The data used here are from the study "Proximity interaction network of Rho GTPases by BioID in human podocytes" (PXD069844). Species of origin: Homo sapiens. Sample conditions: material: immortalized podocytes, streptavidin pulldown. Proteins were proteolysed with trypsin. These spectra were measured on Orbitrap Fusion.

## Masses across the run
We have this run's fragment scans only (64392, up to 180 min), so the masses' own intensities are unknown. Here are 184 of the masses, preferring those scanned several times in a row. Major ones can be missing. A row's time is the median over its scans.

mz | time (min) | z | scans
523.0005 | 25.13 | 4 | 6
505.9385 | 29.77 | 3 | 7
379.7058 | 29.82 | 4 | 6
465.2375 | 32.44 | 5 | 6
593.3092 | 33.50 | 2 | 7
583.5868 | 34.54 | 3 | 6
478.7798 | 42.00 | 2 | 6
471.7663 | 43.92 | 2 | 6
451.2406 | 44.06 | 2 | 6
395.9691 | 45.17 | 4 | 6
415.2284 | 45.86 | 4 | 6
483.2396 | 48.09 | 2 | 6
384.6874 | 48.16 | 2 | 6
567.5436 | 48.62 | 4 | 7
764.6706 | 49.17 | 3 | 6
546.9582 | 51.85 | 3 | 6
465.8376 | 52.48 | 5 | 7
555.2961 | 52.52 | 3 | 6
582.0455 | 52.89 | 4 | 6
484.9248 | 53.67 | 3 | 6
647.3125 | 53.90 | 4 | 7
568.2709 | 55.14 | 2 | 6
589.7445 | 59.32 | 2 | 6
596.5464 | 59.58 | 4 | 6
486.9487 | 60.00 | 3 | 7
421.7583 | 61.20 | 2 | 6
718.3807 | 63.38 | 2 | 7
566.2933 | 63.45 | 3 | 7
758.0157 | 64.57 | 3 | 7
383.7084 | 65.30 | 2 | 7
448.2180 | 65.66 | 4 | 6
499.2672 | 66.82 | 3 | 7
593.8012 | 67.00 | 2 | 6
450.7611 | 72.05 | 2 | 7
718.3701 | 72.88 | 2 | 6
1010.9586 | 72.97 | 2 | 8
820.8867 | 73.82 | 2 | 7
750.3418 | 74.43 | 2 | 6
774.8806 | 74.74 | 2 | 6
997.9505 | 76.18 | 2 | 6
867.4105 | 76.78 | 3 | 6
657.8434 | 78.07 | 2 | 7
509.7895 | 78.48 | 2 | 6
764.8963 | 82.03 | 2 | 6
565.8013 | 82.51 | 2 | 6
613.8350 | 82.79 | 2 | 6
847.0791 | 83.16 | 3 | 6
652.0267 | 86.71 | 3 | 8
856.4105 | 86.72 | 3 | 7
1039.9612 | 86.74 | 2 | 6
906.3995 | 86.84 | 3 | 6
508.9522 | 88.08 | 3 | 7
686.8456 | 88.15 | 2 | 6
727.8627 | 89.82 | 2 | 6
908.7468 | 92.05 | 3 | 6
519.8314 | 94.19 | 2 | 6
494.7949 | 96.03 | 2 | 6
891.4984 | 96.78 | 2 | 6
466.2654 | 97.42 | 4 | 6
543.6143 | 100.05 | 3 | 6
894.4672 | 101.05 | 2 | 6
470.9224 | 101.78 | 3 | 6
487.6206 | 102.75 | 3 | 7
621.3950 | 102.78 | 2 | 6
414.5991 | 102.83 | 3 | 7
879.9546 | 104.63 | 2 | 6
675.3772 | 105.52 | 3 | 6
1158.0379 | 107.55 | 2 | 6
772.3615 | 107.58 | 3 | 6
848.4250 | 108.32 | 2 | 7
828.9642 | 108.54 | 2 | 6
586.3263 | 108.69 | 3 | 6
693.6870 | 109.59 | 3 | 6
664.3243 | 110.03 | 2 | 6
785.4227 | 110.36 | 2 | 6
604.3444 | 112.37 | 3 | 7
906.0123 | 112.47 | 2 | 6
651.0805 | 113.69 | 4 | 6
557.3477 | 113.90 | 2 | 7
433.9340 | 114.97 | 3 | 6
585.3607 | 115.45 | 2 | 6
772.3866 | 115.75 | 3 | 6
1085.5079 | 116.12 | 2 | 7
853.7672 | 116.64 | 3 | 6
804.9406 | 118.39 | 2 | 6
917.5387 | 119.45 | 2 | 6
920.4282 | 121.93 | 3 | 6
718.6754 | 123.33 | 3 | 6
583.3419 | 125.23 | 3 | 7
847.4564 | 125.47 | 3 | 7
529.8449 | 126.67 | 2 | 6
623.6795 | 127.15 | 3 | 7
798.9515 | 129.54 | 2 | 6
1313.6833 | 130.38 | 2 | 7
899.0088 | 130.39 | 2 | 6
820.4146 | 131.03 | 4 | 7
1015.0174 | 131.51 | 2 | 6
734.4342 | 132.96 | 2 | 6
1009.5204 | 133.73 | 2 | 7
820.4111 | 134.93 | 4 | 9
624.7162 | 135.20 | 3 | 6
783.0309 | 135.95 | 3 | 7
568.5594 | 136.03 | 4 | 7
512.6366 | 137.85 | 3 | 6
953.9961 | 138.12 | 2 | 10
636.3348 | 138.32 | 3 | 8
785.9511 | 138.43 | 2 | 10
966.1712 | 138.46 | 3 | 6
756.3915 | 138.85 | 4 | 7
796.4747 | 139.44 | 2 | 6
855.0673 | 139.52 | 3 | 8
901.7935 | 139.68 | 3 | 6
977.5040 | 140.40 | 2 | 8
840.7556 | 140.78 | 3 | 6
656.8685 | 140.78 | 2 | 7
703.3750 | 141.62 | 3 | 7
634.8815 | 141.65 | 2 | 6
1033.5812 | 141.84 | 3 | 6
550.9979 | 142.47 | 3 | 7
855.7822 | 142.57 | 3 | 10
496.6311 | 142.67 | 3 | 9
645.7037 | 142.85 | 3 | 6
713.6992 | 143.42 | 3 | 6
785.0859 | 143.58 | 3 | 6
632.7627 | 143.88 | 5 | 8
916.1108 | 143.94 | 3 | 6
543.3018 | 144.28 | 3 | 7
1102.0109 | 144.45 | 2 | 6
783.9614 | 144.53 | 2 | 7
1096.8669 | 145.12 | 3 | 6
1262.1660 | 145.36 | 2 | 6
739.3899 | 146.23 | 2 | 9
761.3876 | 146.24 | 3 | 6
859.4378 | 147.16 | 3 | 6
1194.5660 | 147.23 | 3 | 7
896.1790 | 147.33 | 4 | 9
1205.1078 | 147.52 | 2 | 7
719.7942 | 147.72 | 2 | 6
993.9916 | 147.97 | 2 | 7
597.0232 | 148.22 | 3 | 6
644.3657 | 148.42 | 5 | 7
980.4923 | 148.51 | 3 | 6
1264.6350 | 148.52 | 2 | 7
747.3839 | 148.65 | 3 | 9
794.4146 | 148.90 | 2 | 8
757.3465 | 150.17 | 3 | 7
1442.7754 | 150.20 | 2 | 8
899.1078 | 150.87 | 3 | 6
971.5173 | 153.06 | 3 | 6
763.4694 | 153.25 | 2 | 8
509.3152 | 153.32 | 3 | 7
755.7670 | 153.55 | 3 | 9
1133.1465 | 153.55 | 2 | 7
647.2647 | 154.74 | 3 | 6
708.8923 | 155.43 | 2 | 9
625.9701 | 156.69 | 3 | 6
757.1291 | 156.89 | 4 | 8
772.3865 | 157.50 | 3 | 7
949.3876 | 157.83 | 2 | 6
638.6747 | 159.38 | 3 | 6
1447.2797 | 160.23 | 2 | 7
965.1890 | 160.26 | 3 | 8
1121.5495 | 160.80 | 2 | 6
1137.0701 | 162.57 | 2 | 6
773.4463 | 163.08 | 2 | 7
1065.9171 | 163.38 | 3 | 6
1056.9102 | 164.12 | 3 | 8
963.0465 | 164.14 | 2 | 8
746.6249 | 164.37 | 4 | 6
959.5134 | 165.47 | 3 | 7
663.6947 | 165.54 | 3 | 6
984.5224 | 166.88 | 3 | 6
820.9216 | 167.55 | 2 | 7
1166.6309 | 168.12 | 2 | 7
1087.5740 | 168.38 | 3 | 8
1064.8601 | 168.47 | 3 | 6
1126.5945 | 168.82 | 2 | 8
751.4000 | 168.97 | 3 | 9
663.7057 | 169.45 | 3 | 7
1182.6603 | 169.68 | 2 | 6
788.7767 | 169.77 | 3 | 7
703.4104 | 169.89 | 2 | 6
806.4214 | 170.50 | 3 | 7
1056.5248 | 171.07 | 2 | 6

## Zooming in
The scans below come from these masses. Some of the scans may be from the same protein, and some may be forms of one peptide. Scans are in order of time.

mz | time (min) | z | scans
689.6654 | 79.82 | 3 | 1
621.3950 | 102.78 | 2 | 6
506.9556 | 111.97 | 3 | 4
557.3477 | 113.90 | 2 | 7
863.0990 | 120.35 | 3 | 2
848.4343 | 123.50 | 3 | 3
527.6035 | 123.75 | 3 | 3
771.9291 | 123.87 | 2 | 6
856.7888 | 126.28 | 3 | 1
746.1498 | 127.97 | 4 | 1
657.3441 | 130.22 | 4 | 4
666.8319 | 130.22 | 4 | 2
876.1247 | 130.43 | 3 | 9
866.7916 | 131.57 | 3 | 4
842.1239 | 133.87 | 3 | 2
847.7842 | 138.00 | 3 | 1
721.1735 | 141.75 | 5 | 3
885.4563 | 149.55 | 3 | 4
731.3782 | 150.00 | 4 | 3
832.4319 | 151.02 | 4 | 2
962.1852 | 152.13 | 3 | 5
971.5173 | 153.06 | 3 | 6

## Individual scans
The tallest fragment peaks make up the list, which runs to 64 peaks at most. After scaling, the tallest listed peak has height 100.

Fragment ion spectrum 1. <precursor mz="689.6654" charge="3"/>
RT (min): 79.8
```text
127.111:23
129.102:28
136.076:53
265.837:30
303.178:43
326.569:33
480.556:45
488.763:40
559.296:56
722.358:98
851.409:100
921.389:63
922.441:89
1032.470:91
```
Peak assignments:
303.178,y(3) +AGR
559.296,y(5) +QQ
722.358,y(6) +Y
851.409,y(7) +E
922.441,y(8) +A
1032.470,b(10)
136.076,Y immonium
Proposed peptide: IGELKSGDAC(+58.01)IAEYQQAGR
P(correct): 0.90
Also possible: none found
From: Bifunctional ligase/repressor BirA (birA, P06709, Escherichia coli), a common contaminant

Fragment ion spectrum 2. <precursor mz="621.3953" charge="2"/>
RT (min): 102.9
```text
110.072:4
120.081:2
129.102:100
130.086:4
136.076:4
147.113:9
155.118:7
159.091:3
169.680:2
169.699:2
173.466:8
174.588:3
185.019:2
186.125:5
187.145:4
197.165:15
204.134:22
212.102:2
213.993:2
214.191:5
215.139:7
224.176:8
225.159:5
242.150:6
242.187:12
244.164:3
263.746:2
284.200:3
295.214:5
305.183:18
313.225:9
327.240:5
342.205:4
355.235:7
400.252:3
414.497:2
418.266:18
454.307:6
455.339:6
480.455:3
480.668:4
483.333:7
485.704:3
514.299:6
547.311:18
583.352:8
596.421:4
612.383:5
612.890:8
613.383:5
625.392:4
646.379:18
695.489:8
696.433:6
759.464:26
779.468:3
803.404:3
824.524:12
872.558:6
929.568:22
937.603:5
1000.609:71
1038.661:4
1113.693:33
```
Peak assignments:
147.113,y(1) +K
204.134,y(2) +G
305.183,y(3) +T
418.266,y(4) +L
547.311,y(5) +E
646.379,y(6) +V
759.464,y(7) +L
872.558,y(8) +I
929.568,y(9) +G
1000.609,y(10) +A
1113.693,y(11) +L
242.187,b(2) +KL
313.225,b(3) +A
483.333,b(5) +GI
596.421,b(6) +L
695.489,b(7) +V
824.524,b(8) +E
937.603,b(9) +L
1038.661,b(10) +T
129.102,y(1)-H2O
130.086,y(1)-NH3
186.125,y(2)-H2O
400.252,y(4)-H2O
224.176,b(2)-H2O
225.159,b(2)-NH3
295.214,b(3)-H2O
214.191,a(2)
455.339,a(5)
612.383,p-H2O++
612.890,p-NH3++
187.145,int(LT-CO)
215.139,int(LT)
242.150,int(LAG)
284.200,int(GIL)
342.205,int(LVE)
355.235,int(LAGI)
Proposed peptide: KLAGILVELTGK
P(correct): 0.99
Also possible: none found
From: Bifunctional ligase/repressor BirA (birA, P06709, Escherichia coli), a common contaminant

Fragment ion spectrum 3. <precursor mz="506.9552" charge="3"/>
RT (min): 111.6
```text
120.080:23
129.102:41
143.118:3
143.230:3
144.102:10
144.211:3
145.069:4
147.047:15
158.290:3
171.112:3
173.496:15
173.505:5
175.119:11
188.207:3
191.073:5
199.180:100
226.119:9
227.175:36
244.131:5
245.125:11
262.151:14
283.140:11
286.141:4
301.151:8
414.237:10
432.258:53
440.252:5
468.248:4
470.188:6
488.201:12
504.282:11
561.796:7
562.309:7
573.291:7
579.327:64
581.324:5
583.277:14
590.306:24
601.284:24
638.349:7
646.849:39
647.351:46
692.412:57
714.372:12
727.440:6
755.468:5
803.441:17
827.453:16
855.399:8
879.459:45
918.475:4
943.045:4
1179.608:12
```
Peak assignments:
175.119,y(1) +R
262.151,y(2) +S
432.258,y(4) +GI
579.327,y(5) +F
692.412,y(6) +I
504.282,y(8)++ +K(+58.01)E
561.796,y(9)++ +D
1179.608,y(10) +G
590.306,y(10)++
646.849,y(11)++ +I
227.175,b(2) +LI
827.453,b(7)
245.125,y(2)-NH3
803.441,y(7)-H2O
199.180,a(2)
143.118,int(IG-CO)
171.112,int(IG)
286.141,int(IGD)
488.201,int(GDK(+58.01)E)
120.080,F immonium
647.351,y(11)++ isotope
Proposed peptide: LIIGDK(+58.01)EIFGISR
P(correct): 0.65
Also possible: none found
From: Bifunctional ligase/repressor BirA (birA, P06709, Escherichia coli), a common contaminant, if the peptide is right

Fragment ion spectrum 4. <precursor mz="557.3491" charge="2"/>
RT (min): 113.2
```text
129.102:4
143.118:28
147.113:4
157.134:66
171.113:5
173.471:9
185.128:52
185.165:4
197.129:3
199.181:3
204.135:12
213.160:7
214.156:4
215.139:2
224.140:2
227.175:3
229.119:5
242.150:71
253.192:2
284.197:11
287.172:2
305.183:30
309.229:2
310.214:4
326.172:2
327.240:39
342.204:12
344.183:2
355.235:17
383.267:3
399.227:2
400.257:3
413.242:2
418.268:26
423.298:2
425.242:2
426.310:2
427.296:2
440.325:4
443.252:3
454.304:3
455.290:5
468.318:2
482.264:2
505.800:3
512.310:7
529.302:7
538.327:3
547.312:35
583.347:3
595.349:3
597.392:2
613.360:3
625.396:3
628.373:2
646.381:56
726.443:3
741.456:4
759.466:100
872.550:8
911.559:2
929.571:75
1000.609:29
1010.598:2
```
Compared with scan 2, the neutral mass is about 128.09 Da lighter. The peaks in common include scan 2's y(3), y(4), y(5), y(6), y(7), y(8), y(9) and y(10). Shifted by that mass: that scan's b(3) to 185.128 (b(2) here), b(5) to 355.235 (b(4) here), b(6) to 468.318 (b(5) here).
Peak assignments:
147.113,y(1) +K
204.135,y(2) +G
305.183,y(3) +T
418.268,y(4) +L
547.312,y(5) +E
646.381,y(6) +V
759.466,y(7) +L
872.550,y(8) +I
929.571,y(9) +G
1000.609,y(10) +A
185.128,b(2) +LA
242.150,b(3) +G
355.235,b(4) +I
468.318,b(5) +L
129.102,y(1)-H2O
287.172,y(3)-H2O
400.257,y(4)-H2O
529.302,y(5)-H2O
628.373,y(6)-H2O
741.456,y(7)-H2O
911.559,y(9)-H2O
224.140,b(3)-H2O
157.134,a(2)
214.156,a(3)
327.240,a(4)
440.325,a(5)
143.118,int(GI-CO)
171.113,int(GI)
185.165,int(LV-CO)
197.129,int(LT-H2O)
199.181,int(IL-CO)
213.160,int(LV)
215.139,int(LT)
227.175,int(IL)
229.119,int(VE)
284.197,int(GIL)
326.172,int(ELT-H2O)
342.204,int(LVE)
344.183,int(ELT)
383.267,int(GILV)
443.252,int(VELT)
455.290,int(ILVE)
Proposed peptide: LAGILVELTGK
P(correct): 0.99
Also possible: none found
From: Bifunctional ligase/repressor BirA (birA, P06709, Escherichia coli), a common contaminant

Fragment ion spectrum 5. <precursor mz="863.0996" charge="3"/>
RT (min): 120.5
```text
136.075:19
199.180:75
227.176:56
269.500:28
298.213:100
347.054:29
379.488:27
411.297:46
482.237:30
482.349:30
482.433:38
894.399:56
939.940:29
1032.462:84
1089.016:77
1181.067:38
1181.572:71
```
Peak assignments:
894.399,y(8)
1032.462,y(19)++
1089.016,y(20)++ +L
1181.067,y(22)++ +AL
227.176,b(2) +LI
298.213,b(3) +A
411.297,b(4) +L
199.180,a(2)
1181.572,y(22)++ isotope
Proposed peptide: LIALLANGEFHSGEQLGETLGM(+15.99)S(+27.99)R
P(correct): 0.25
Also possible: LIALLANGEFHSGEQLGET(+27.99)LGM(+15.99)SR (prob. 0.10)
Same sequence; the site is what is uncertain.
From: Bifunctional ligase/repressor BirA (birA, P06709, Escherichia coli), a common contaminant, if the peptide is right

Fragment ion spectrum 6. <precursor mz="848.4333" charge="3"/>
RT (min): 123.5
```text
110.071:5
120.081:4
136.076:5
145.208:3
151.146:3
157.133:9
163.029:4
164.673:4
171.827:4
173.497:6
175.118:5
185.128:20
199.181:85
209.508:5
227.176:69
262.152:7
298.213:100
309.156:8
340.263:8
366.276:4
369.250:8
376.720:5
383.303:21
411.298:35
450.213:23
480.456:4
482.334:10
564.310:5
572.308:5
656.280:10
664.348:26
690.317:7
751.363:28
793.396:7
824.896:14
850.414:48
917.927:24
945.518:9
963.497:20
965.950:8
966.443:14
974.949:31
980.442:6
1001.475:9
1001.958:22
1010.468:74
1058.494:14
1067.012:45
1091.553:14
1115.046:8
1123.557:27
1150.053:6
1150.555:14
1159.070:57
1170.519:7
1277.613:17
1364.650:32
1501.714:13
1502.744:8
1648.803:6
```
Peak assignments:
175.118,y(1) +R
262.152,y(2) +S
450.213,y(4) +GM
664.348,y(6) +TL
793.396,y(7) +E
850.414,y(8) +G
963.497,y(9) +L
1091.553,y(10) +Q
1277.613,y(12) +GE
1364.650,y(13) +S
1501.714,y(14) +H
751.363,y(14)++
1648.803,y(15) +F
824.896,y(15)++
917.927,y(17)++ +GE
974.949,y(18)++ +N
1010.468,y(19)++ +A
1067.012,y(20)++ +L
1123.557,y(21)++ +L
1159.070,y(22)++ +A
227.176,b(2) +LI
298.213,b(3) +A
411.298,b(4) +L
965.950,y(18)-H2O++
966.443,y(18)-NH3++
1001.475,y(19)-H2O++
1001.958,y(19)-NH3++
1058.494,y(20)-NH3++
1115.046,y(21)-NH3++
1150.053,y(22)-H2O++
1150.555,y(22)-NH3++
199.181,a(2)
383.303,a(4)
157.133,int(IA-CO)
185.128,int(IA)
369.250,int(ALLA)
110.071,H immonium
120.081,F immonium
Proposed peptide: LIALLANGEFHSGEQLGETLGMSR
P(correct): 0.99
Also possible: none found
From: Bifunctional ligase/repressor BirA (birA, P06709, Escherichia coli), a common contaminant

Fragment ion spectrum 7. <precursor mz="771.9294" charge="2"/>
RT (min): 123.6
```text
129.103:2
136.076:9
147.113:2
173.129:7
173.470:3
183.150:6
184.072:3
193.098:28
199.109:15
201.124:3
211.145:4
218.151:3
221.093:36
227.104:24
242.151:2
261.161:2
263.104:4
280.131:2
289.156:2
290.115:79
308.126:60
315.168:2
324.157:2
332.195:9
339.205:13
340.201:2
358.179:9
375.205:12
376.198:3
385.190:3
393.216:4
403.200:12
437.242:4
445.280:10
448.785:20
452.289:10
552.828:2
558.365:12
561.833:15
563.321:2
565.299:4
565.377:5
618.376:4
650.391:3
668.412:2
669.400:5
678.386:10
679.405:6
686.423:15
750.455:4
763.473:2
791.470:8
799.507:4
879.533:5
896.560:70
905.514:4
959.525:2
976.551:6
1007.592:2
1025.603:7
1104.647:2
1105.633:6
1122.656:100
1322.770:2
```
Peak assignments:
147.113,y(1) +K
218.151,y(2) +A
332.195,y(3) +N
445.280,y(4) +L
558.365,y(5) +L
686.423,y(6) +Q
799.507,y(7) +I
896.560,y(8) +P
448.785,y(8)++
1025.603,y(9) +E
1122.656,y(10) +P
561.833,y(10)++
618.376,y(11)++ +L
1322.770,y(12) +S
221.093,b(2) +GY
308.126,b(3) +S
129.103,y(1)-H2O
201.124,y(2)-NH3
315.168,y(3)-NH3
669.400,y(6)-NH3
879.533,y(8)-NH3
1007.592,y(9)-H2O
1104.647,y(10)-H2O
1105.633,y(10)-NH3
552.828,y(10)-H2O++
290.115,b(3)-H2O
403.200,b(4)-H2O
193.098,a(2)
280.131,a(3)
183.150,int(LP-CO)
199.109,int(PE-CO)
211.145,int(LP)
227.104,int(PE)
242.151,int(IQ)
324.157,int(PEP)
339.205,int(PIQ)
437.242,int(LPEP)
452.289,int(PIQL)
565.299,int(PEPIQ)
565.377,int(PIQLL)
678.386,int(PEPIQL)
136.076,Y immonium
Proposed peptide: GYSLPEPIQLLNAK
P(correct): 0.99
Also possible: none found
From: Bifunctional ligase/repressor BirA (birA, P06709, Escherichia coli), a common contaminant

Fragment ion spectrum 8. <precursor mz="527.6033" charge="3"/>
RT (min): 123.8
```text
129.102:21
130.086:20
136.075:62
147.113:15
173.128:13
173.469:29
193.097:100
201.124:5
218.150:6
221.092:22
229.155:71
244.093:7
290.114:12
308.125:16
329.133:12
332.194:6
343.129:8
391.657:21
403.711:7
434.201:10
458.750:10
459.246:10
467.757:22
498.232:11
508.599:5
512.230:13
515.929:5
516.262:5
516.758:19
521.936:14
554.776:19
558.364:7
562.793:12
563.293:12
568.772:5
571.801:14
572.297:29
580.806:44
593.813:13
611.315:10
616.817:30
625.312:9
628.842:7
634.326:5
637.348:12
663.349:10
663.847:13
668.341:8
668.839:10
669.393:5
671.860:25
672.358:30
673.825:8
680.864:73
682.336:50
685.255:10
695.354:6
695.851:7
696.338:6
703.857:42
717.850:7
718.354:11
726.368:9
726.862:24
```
Against scan 7, this peptide measures about 37.94 Da heavier. Recurring here: scan 7's b(2), b(3), y(1), y(2), y(3) and y(5). Shifted by that mass, divided by the ion's charge: that scan's y(10)++ to 580.806, y(11)++ to 637.348.
Peak assignments:
147.113,y(1) +K
218.150,y(2) +A
332.194,y(3) +N
558.364,y(5) +LL
580.806,y(10)++
637.348,y(11)++ +L
680.864,y(12)++ +S
508.599,y(13)+++ +Y
221.092,b(2) +GY
308.125,b(3) +S
685.255,b(6) +LPE(+37.95)
129.102,y(1)-H2O
130.086,y(1)-NH3
201.124,y(2)-NH3
669.393,y(6)-NH3
571.801,y(10)-H2O++
572.297,y(10)-NH3++
671.860,y(12)-H2O++
672.358,y(12)-NH3++
290.114,b(3)-H2O
193.097,a(2)
521.936,p-NH3+++
136.075,Y immonium
Proposed peptide: GYSLPEPIQLLNAK with a calcium ion in place of two protons (+37.947 Da); the site is not settled
P(correct): 0.90
Also possible: none found
From: Bifunctional ligase/repressor BirA (birA, P06709, Escherichia coli), a common contaminant

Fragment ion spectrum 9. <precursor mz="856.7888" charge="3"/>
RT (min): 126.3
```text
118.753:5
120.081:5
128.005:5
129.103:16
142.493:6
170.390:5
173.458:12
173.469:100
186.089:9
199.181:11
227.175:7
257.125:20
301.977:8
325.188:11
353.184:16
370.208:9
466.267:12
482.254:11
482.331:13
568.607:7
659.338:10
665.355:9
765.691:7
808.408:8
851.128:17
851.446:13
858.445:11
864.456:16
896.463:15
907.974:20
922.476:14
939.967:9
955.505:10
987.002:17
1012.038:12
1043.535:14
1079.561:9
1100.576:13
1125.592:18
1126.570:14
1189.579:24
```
Peak assignments:
1189.579,y(10)
659.338,y(11)++ +K
858.445,y(15)++
922.476,y(16)++ +Q
987.002,y(17)++ +E
1043.535,y(18)++ +L
186.089,b(2) +QG
257.125,b(3) +A
370.208,b(4) +L
353.184,b(4)-NH3
466.267,b(5)-NH3
896.463,b(16)-H2O++
851.128,p-NH3+++
Proposed peptide: QGALLLEQDGIIKPWM(+15.99)GGEIS(+27.99)LR
P(correct): 0.30
Also possible: none found
From: Bifunctional ligase/repressor BirA (birA, P06709, Escherichia coli), a common contaminant, if the peptide is right

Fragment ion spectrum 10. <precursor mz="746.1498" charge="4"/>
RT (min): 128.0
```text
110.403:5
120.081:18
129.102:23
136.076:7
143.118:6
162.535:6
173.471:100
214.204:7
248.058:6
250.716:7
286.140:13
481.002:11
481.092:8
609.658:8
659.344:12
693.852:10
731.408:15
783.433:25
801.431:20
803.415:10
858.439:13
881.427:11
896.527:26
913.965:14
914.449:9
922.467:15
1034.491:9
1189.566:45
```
Peak assignments: no ion series assigned
Proposed peptide: unidentified

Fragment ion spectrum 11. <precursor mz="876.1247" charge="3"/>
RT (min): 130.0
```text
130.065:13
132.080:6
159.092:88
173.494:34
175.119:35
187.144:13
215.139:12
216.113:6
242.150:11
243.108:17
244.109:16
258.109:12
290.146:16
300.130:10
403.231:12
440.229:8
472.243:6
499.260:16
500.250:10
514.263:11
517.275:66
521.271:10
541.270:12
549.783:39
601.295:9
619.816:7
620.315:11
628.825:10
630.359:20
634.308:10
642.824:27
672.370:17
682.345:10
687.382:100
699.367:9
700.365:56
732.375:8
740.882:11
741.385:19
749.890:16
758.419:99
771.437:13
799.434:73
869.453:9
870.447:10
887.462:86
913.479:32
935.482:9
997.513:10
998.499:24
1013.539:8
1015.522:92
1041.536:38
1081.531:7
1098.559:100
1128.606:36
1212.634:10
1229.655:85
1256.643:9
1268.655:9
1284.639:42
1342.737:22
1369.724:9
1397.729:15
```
Peak assignments:
175.119,y(1) +R
290.146,y(2) +D
403.231,y(3) +L
517.275,y(4) +N
630.359,y(5) +I
687.382,y(6) +G
758.419,y(7) +A
887.462,y(8) +E
1015.522,y(9) +Q
1128.606,y(10) +L
1229.655,y(11) +T
1342.737,y(12) +I
1013.539,y(18)++
514.263,b(4)
601.295,b(5) +S
700.365,b(6) +V
799.434,b(7) +V
913.479,b(8) +N
1041.536,b(9) +Q
521.271,b(9)++
1098.559,b(10) +G
549.783,b(10)++
1284.639,b(11) +W
642.824,b(11)++
1397.729,b(12) +I
699.367,b(12)++
749.890,b(13)++ +T
499.260,y(4)-H2O
500.250,y(4)-NH3
741.385,y(7)-NH3
869.453,y(8)-H2O
997.513,y(9)-H2O
998.499,y(9)-NH3
1212.634,y(11)-NH3
1081.531,b(10)-NH3
541.270,b(10)-NH3++
634.308,b(11)-NH3++
740.882,b(13)-H2O++
672.370,a(6)
771.437,a(7)
1256.643,a(11)
1369.724,a(12)
187.144,int(IT-CO)
215.139,int(IT)
216.113,int(GW-CO)
242.150,int(LQ)
243.108,int(NQ)
244.109,int(GW)
258.109,int(QE)
300.130,int(NQG)
472.243,int(TLQE)
159.092,W immonium
Proposed peptide: RVEESVVNQGWITLQEAGINLDR
P(correct): 0.99
Also possible: none found
From: Bifunctional ligase/repressor BirA (birA, P06709, Escherichia coli), a common contaminant

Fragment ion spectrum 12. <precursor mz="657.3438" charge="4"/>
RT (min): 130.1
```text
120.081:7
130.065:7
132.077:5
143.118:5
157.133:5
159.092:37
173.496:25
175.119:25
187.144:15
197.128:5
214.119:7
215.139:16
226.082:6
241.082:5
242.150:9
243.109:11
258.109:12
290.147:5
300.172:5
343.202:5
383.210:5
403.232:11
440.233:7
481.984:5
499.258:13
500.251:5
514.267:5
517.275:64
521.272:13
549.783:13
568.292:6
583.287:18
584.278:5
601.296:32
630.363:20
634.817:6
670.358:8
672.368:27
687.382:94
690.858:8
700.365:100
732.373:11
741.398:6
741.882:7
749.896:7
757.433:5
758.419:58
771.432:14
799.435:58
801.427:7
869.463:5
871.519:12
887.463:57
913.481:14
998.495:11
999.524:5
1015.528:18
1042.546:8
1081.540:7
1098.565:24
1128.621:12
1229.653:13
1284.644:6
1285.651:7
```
The same neutral mass as scan 11, in a different charge state and at about the same time. Recurring here: scan 11's y(3), y(4), y(5), y(6), y(7), y(8), y(9) and y(11).
Peak assignments:
175.119,y(1) +R
290.147,y(2) +D
403.232,y(3) +L
517.275,y(4) +N
630.363,y(5) +I
687.382,y(6) +G
758.419,y(7) +A
887.463,y(8) +E
1015.528,y(9) +Q
1229.653,y(11) +TL
514.267,b(4)
601.296,b(5) +S
700.365,b(6) +V
799.435,b(7) +V
913.481,b(8) +N
521.272,b(9)++ +Q
1098.565,b(10) +G
549.783,b(10)++
1284.644,b(11) +W
749.896,b(13)++ +IT
500.251,y(4)-NH3
670.358,y(6)-NH3
741.398,y(7)-NH3
869.463,y(8)-H2O
998.495,y(9)-NH3
120.081,b(2)-NH3++
583.287,b(5)-H2O
1081.540,b(10)-NH3
690.858,b(12)-NH3++
672.368,a(6)
187.144,int(IT-CO)
197.128,int(IT-H2O)
214.119,int(VN)
215.139,int(IT)
242.150,int(LQ)
243.109,int(NQ)
258.109,int(QE)
300.172,int(WI)
343.202,int(TLQ)
159.092,W immonium
1285.651,b(11) isotope
Proposed peptide: RVEESVVNQGWITLQEAGINLDR
P(correct): 0.99
Also possible: none found
From: Bifunctional ligase/repressor BirA (birA, P06709, Escherichia coli), a common contaminant

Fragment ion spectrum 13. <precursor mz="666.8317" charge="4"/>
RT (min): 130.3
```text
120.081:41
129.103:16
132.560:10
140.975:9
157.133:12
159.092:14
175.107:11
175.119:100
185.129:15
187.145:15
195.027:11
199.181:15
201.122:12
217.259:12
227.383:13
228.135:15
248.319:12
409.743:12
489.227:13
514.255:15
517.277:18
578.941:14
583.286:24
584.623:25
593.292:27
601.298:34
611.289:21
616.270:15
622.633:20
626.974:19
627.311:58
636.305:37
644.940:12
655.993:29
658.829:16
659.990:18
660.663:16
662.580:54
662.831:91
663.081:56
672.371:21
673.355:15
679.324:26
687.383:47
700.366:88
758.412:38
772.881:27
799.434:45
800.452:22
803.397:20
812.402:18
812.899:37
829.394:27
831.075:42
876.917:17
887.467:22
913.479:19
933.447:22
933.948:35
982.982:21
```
Peak assignments:
175.119,y(1) +R
517.277,y(4) +NLD
687.383,y(6) +GI
758.412,y(7) +A
812.402,y(14)++
933.447,y(16)++ +NQ
982.982,y(17)++ +V
514.255,b(4)
601.298,b(5) +S
700.366,b(6) +V
799.434,b(7) +V
913.479,b(8) +N
803.397,y(14)-H2O++
120.081,b(2)-NH3++
583.286,b(5)-H2O
672.371,a(6)
662.580,p-NH3++++
159.092,W immonium
662.831,p-NH3++++ isotope
663.081,p-NH3++++ 2nd isotope
933.948,y(16)++ isotope
Proposed peptide: RVEESVVNQGWITLQEAGINLDR, carrying a calcium ion in place of two protons (+37.947 Da) at an undetermined site
P(correct): 0.40
Also possible: none found
From: Bifunctional ligase/repressor BirA (birA, P06709, Escherichia coli), a common contaminant, if the peptide is right

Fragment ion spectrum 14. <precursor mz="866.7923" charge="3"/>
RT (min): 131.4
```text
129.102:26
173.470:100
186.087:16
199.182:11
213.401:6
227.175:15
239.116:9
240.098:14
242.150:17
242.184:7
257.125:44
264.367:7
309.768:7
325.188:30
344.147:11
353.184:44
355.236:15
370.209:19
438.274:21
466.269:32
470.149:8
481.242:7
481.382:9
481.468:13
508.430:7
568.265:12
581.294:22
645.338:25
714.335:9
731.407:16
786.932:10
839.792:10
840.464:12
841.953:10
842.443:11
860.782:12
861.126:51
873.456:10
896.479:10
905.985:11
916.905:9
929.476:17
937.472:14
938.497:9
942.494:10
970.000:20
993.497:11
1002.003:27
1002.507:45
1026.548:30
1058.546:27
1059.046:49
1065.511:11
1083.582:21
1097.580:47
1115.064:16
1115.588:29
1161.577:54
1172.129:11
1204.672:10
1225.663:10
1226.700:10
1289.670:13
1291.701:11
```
Peak assignments: no ion series assigned
Proposed peptide: no confident match

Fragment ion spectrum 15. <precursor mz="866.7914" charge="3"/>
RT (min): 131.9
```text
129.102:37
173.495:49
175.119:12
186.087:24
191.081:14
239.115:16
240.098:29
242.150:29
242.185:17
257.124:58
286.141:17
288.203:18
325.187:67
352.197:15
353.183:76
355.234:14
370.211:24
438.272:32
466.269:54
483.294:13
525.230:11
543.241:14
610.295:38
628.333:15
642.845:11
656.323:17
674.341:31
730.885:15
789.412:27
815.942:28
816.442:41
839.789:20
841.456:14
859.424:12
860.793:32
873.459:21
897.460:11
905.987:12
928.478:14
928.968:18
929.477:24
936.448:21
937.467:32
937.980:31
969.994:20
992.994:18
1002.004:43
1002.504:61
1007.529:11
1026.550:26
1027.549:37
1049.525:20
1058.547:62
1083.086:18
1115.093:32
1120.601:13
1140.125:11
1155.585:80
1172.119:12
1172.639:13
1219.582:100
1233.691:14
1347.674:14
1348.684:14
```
Peak assignments: no ion series assigned
Proposed peptide: unidentified

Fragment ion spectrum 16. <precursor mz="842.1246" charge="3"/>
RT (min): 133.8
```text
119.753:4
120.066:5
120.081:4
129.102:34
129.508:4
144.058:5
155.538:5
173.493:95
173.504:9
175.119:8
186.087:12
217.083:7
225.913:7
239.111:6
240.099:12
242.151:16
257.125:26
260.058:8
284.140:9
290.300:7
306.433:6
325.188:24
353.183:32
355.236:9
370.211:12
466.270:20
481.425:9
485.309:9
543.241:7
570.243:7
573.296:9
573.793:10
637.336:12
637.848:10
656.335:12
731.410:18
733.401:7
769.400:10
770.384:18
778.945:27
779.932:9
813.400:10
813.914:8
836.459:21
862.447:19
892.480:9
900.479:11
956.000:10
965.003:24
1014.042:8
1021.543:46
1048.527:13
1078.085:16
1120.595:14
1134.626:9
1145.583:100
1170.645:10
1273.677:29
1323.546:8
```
Peak assignments:
175.119,y(1) +R
731.410,y(7)
862.447,y(8) +M
1048.527,y(9) +W
1145.583,y(10) +P
573.296,y(10)++
1273.677,y(11) +K
637.336,y(11)++
778.945,y(14)++ +GII
836.459,y(15)++ +D
900.479,y(16)++ +Q
965.003,y(17)++ +E
1021.543,y(18)++ +L
1078.085,y(19)++ +L
1134.626,y(20)++ +L
186.087,b(2) +QG
257.125,b(3) +A
370.211,b(4) +L
956.000,y(17)-H2O++
239.111,b(3)-H2O
240.099,b(3)-NH3
353.183,b(4)-NH3
466.270,b(5)-NH3
1120.595,b(11)-H2O
242.151,int(GAL)
284.140,int(PW)
355.236,int(GALL)
573.793,y(10)++ isotope
Proposed peptide: QGALLLEQDGIIKPWMGGEISLR
P(correct): 0.99
Also possible: none found
From: Bifunctional ligase/repressor BirA (birA, P06709, Escherichia coli), a common contaminant

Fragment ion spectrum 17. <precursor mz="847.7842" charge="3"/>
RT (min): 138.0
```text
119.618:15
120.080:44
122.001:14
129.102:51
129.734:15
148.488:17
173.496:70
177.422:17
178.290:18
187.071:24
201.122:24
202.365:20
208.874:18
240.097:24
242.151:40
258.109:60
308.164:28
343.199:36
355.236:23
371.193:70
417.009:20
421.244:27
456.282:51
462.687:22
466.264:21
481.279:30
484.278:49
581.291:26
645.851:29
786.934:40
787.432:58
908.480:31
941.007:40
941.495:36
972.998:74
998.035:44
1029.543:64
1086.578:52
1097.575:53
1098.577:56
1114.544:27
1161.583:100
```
Peak assignments:
1161.583,y(10)
581.291,y(10)++
786.934,y(14)++
908.480,y(16)++ +QD
972.998,y(17)++ +E
1029.543,y(18)++ +L
187.071,b(2) +Q(+0.98)G
258.109,b(3) +A
371.193,b(4) +L
484.278,b(5) +L
1097.575,y(10)-CH4SO
240.097,b(3)-H2O
466.264,b(5)-H2O
343.199,a(4)
456.282,a(5)
242.151,int(GAL)
355.236,int(GALL)
787.432,y(14)++ isotope
1098.577,y(10)-CH4SO isotope
Proposed peptide: Q(+0.98)GALLLEQDGIIKPWM(+15.99)GGEISLR
P(correct): 0.85
Also possible: Q(+0.98)GALLLEQDGIIKPW(+15.99)MGGEISLR (prob. 0.05)
Same sequence; the site is what is uncertain.
From: Bifunctional ligase/repressor BirA (birA, P06709, Escherichia coli), a common contaminant

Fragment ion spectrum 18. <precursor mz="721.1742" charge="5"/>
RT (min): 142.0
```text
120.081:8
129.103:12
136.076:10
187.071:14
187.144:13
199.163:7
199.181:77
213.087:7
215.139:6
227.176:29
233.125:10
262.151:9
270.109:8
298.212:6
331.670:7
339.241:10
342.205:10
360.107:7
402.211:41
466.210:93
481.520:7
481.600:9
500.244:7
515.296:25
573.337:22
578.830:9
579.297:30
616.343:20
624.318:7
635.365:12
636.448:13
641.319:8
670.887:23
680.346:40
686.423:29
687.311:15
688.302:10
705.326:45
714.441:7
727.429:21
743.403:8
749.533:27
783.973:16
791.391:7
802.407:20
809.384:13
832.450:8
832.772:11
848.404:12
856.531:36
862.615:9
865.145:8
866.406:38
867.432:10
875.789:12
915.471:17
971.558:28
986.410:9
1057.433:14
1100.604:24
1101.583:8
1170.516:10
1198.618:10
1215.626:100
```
Peak assignments:
262.151,y(2) +SR
466.210,y(4) +GM(+15.99)
579.297,y(5) +L
680.346,y(6) +T
809.384,y(7) +E
866.406,y(8) +G
705.326,b(6)
915.471,b(8) +PL
578.830,b(10)++ +KL
635.365,b(11)++ +I
670.887,b(12)++ +A
727.429,b(13)++ +L
783.973,b(14)++ +L
832.450,b(23)+++
402.211,y(4)-CH4SO
515.296,y(5)-CH4SO
616.343,y(6)-CH4SO
331.670,y(6)-H2O++
802.407,y(8)-CH4SO
848.404,y(8)-H2O
687.311,b(6)-H2O
688.302,b(6)-NH3
298.212,int(LIA)
339.241,int(PLK)
636.448,int(PLKLIA)
120.081,F immonium
Proposed peptide: M(+15.99)KDNTVPLKLIALLANGEFHSGEQLGETLGM(+15.99)SR
P(correct): 0.90
Also possible: none found
From: Bifunctional ligase/repressor BirA (birA, P06709, Escherichia coli), a common contaminant

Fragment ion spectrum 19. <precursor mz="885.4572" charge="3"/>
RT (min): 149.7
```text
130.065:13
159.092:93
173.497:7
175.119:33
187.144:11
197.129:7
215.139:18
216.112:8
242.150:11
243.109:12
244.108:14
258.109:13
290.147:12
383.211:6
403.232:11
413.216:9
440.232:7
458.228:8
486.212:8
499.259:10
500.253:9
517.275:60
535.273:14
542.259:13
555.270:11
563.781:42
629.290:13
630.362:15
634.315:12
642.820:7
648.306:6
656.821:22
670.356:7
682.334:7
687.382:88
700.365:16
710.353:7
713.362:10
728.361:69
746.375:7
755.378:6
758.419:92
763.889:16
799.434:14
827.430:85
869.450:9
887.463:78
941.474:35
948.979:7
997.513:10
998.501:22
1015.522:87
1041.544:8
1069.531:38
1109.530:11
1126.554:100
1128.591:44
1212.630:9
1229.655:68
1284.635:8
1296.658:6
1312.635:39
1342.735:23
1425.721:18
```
Against scan 11, this peptide measures about 28.00 Da heavier. Recurring here: scan 11's y(4), y(5), y(6), y(7), y(8), y(9), y(11) and y(12). Shifted by that mass: that scan's b(4) to 542.259, b(5) to 629.290, b(6) to 728.361, b(7) to 827.430, b(8) to 941.474.
Peak assignments:
175.119,y(1) +R
290.147,y(2) +D
403.232,y(3) +L
517.275,y(4) +N
630.362,y(5) +I
687.382,y(6) +G
758.419,y(7) +A
887.463,y(8) +E
1015.522,y(9) +Q
1229.655,y(11) +TL
1342.735,y(12) +I
413.216,b(3) +(+27.99)-RVE
542.259,b(4) +E
629.290,b(5) +S
728.361,b(6) +V
827.430,b(7) +V
941.474,b(8) +N
1069.531,b(9) +Q
535.273,b(9)++
1126.554,b(10) +G
563.781,b(10)++
1312.635,b(11) +W
656.821,b(11)++
1425.721,b(12) +I
713.362,b(12)++
763.889,b(13)++ +T
948.979,b(16)++ +LQE
500.253,y(4)-NH3
670.356,y(6)-NH3
869.450,y(8)-H2O
997.513,y(9)-H2O
998.501,y(9)-NH3
1212.630,y(11)-NH3
710.353,b(6)-H2O
1109.530,b(10)-NH3
555.270,b(10)-NH3++
648.306,b(11)-NH3++
755.378,b(13)-NH3++
700.365,a(6)
799.434,a(7)
1041.544,a(9)
1284.635,a(11)
187.144,int(IT-CO)
197.129,int(IT-H2O)
215.139,int(IT)
216.112,int(GW-CO)
242.150,int(LQ)
243.109,int(NQ)
244.108,int(GW)
258.109,int(QE)
486.212,int(NQGW)
159.092,W immonium
Proposed peptide: (+27.99)-RVEESVVNQGWITLQEAGINLDR
P(correct): 0.75
Also possible: none found
From: Bifunctional ligase/repressor BirA (birA, P06709, Escherichia coli), a common contaminant, if the peptide is right

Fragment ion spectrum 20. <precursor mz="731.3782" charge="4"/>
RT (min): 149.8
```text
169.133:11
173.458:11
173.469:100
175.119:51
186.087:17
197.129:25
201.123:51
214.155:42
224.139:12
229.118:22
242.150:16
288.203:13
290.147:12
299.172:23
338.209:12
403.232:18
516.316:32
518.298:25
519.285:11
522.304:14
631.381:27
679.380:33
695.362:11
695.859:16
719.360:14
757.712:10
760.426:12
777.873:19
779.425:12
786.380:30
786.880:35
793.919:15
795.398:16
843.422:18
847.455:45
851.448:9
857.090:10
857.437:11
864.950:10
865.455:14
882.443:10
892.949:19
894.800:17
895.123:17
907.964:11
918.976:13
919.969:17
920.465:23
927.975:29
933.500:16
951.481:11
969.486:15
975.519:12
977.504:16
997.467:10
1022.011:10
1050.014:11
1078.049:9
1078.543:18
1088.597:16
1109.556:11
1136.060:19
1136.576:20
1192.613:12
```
Peak assignments:
175.119,y(1) +R
290.147,y(2) +D
403.232,y(3) +L
516.316,y(4) +L
679.380,y(5) +Y
1109.556,y(9)
786.380,y(13)++
927.975,y(16)++ +AVL
977.504,y(17)++ +V
1078.049,y(20)++ +GGS
242.150,b(2) +QI
969.486,b(10)
777.873,y(13)-NH3++
918.976,y(16)-H2O++
224.139,b(2)-H2O
338.209,b(3)-NH3
522.304,b(5)-H2O
865.455,b(9)-NH3
951.481,b(10)-H2O
214.155,a(2)
299.172,int(LGQ)
518.298,int(QYLL)
786.880,y(13)++ isotope
1078.543,y(20)++ isotope
Proposed peptide: QILGQLDGGSVAVLPVIDSTNQYLLDR and a calcium ion in place of two protons (+37.947 Da), position not fixed by the fragments
P(correct): 0.40
Also possible: none found
From: Bifunctional ligase/repressor BirA (birA, P06709, Escherichia coli), a common contaminant, if the peptide is right

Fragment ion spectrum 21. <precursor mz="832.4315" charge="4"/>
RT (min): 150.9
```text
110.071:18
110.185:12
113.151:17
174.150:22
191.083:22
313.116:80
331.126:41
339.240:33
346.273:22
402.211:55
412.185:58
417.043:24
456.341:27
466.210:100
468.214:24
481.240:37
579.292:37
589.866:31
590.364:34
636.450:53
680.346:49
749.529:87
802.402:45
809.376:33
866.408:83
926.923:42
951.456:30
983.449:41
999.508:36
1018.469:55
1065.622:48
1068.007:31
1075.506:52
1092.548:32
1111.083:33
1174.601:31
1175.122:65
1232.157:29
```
Compared with scan 18, this peptide measures about 275.14 Da lighter. Recurring here: scan 18's y(4), y(5), y(6), y(7) and y(8). Moved by the same mass, divided by the ion's charge: that scan's b(13)++ to 589.866 (b(11)++ here).
Peak assignments:
466.210,y(4)
579.292,y(5) +L
680.346,y(6) +T
809.376,y(7) +E
866.408,y(8) +G
1018.469,y(19)++
331.126,b(3) +DNT
1065.622,b(10)
589.866,b(11)++ +L
1174.601,b(22)++
402.211,y(4)-CH4SO
481.240,y(9)-H2O++
313.116,b(3)-H2O
412.185,b(4)-H2O
339.240,int(PLK)
636.450,int(PLKLIA)
110.071,H immonium
590.364,b(11)++ isotope
Proposed peptide: DNTVPLKLIALLANGEFHSGEQLGETLGM(+15.99)SR
P(correct): 0.90
Also possible: none found
From: Bifunctional ligase/repressor BirA (birA, P06709, Escherichia coli), a common contaminant

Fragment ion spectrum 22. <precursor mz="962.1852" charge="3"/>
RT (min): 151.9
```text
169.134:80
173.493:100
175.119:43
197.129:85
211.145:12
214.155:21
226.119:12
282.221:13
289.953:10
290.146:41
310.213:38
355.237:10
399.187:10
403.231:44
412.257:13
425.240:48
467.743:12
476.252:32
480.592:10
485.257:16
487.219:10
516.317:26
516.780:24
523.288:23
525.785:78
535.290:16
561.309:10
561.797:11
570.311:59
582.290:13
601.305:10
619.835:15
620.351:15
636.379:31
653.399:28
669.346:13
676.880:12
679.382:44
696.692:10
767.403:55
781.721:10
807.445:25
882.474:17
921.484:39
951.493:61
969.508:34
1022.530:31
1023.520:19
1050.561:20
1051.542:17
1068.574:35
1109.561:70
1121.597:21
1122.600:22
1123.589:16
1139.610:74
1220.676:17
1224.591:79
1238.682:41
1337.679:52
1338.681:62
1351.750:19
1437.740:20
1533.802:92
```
Peak assignments:
175.119,y(1) +R
290.146,y(2) +D
403.231,y(3) +L
516.317,y(4) +L
679.382,y(5) +Y
807.445,y(6) +Q
921.484,y(7) +N
1022.530,y(8) +T
1109.561,y(9) +S
1224.591,y(10) +D
1337.679,y(11) +I
669.346,y(11)++
1533.802,y(13) +PV
767.403,y(13)++
355.237,b(3) +QIL
412.257,b(4) +G
653.399,b(6) +QL
882.474,b(9) +DGG
969.508,b(10) +S
1068.574,b(11) +V
1139.610,b(12) +A
1238.682,b(13) +V
1351.750,b(14) +L
523.288,b(5)-NH3
636.379,b(6)-NH3
951.493,b(10)-H2O
1050.561,b(11)-H2O
1051.542,b(11)-NH3
1121.597,b(12)-H2O
1220.676,b(13)-H2O
214.155,a(2)
169.134,int(PV-CO)
197.129,int(PV)
211.145,int(LP)
310.213,int(VLP)
425.240,int(PVID)
1122.600,b(12)-H2O isotope
1338.681,y(11) isotope
Proposed peptide: QILGQLDGGSVAVLPVIDSTNQYLLDR
P(correct): 0.99
Also possible: none found
From: Bifunctional ligase/repressor BirA (birA, P06709, Escherichia coli), a common contaminant

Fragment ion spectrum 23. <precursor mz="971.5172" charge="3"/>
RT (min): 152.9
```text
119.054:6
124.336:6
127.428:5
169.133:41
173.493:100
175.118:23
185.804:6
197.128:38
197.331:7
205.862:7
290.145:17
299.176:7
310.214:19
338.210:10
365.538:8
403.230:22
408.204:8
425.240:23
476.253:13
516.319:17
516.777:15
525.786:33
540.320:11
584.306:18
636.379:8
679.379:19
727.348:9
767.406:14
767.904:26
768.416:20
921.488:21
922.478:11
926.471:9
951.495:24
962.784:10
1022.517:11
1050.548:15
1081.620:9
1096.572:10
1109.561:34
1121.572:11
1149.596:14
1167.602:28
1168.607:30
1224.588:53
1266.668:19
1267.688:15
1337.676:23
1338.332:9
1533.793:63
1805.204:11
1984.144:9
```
Compared with scan 22, this peptide measures about 28.00 Da heavier. The peaks in common include scan 22's y(5), y(7), y(8), y(9), y(10), y(11), y(13) and y(13)++. Shifted by that mass: that scan's b(11) to 1096.572, b(12) to 1167.602, b(13) to 1266.668.
Peak assignments:
175.118,y(1) +R
290.145,y(2) +D
403.230,y(3) +L
516.319,y(4) +L
679.379,y(5) +Y
921.488,y(7) +NQ
1022.517,y(8) +T
1109.561,y(9) +S
1224.588,y(10) +D
1337.676,y(11) +I
1533.793,y(13) +PV
767.406,y(13)++
540.320,b(5)
768.416,b(7) +LD
1096.572,b(11)
1167.602,b(12) +A
1266.668,b(13) +V
1121.572,y(21)-H2O++
338.210,b(3)-NH3
636.379,b(6)-NH3
1149.596,b(12)-H2O
169.133,int(PV-CO)
197.128,int(PV)
310.214,int(VLP)
425.240,int(PVID)
767.904,y(13)++ isotope
1168.607,b(12) isotope
Proposed peptide: QILGQLDGGS(+27.99)VAVLPVIDSTNQYLLDR
P(correct): 0.70
Also possible: none found
From: Bifunctional ligase/repressor BirA (birA, P06709, Escherichia coli), a common contaminant, if the peptide is right

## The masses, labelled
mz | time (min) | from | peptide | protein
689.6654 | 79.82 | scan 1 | IGELKSGDAC(+58.01)IAEYQQAGR | birA of Escherichia coli, a contaminant
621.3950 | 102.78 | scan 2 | KLAGILVELTGK | birA of Escherichia coli, a contaminant
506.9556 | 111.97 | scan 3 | LIIGDK(+58.01)EIFGISR (uncertain) | birA of Escherichia coli, a contaminant, if the peptide is right
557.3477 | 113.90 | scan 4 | LAGILVELTGK | birA of Escherichia coli, a contaminant
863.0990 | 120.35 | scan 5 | LIALLANGEFHSGEQLGETLGM(+15.99)S(+27.99)R (only a guess) | birA of Escherichia coli, a contaminant, if the peptide is right
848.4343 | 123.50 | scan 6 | LIALLANGEFHSGEQLGETLGMSR | birA of Escherichia coli, a contaminant
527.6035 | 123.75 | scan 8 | GYSLPEPIQLLNAK + a calcium ion in place of two protons (+37.947 Da) (site open) | birA of Escherichia coli, a contaminant
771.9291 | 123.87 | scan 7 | GYSLPEPIQLLNAK | birA of Escherichia coli, a contaminant
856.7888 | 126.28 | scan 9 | QGALLLEQDGIIKPWM(+15.99)GGEIS(+27.99)LR (only a guess) | birA of Escherichia coli, a contaminant, if the peptide is right
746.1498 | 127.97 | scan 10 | no label | -
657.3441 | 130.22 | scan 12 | RVEESVVNQGWITLQEAGINLDR | birA of Escherichia coli, a contaminant
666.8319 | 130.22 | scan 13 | RVEESVVNQGWITLQEAGINLDR and a calcium ion in place of two protons (+37.947 Da), position not fixed by the fragments (only a guess) | birA of Escherichia coli, a contaminant, if the peptide is right
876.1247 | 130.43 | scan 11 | RVEESVVNQGWITLQEAGINLDR | birA of Escherichia coli, a contaminant
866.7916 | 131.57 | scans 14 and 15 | no label | -
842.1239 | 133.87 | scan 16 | QGALLLEQDGIIKPWMGGEISLR | birA of Escherichia coli, a contaminant
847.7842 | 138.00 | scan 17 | Q(+0.98)GALLLEQDGIIKPWM(+15.99)GGEISLR (site uncertain) | birA of Escherichia coli, a contaminant
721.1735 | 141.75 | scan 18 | M(+15.99)KDNTVPLKLIALLANGEFHSGEQLGETLGM(+15.99)SR | birA of Escherichia coli, a contaminant
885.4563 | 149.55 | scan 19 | (+27.99)-RVEESVVNQGWITLQEAGINLDR (uncertain) | birA of Escherichia coli, a contaminant, if the peptide is right
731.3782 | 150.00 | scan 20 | QILGQLDGGSVAVLPVIDSTNQYLLDR with a calcium ion in place of two protons (+37.947 Da) (unlocalised) (only a guess) | birA of Escherichia coli, a contaminant, if the peptide is right
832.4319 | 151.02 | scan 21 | DNTVPLKLIALLANGEFHSGEQLGETLGM(+15.99)SR | birA of Escherichia coli, a contaminant
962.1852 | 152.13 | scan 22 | QILGQLDGGSVAVLPVIDSTNQYLLDR | birA of Escherichia coli, a contaminant
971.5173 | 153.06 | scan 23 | QILGQLDGGS(+27.99)VAVLPVIDSTNQYLLDR (uncertain) | birA of Escherichia coli, a contaminant, if the peptide is right

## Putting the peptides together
- Scans 1, 2, 4, 6, 7, 8, 11, 12, 16, 17, 18, 21 and 22: 10 peptides of Bifunctional ligase/repressor BirA (birA, P06709, Escherichia coli), a common contaminant. These scans cover residues 1-33, 57-116, 183-194, 213-235 and 295-317 of its 321 residues. Scans 3, 5, 9, 13, 19, 20 and 23 may belong here too.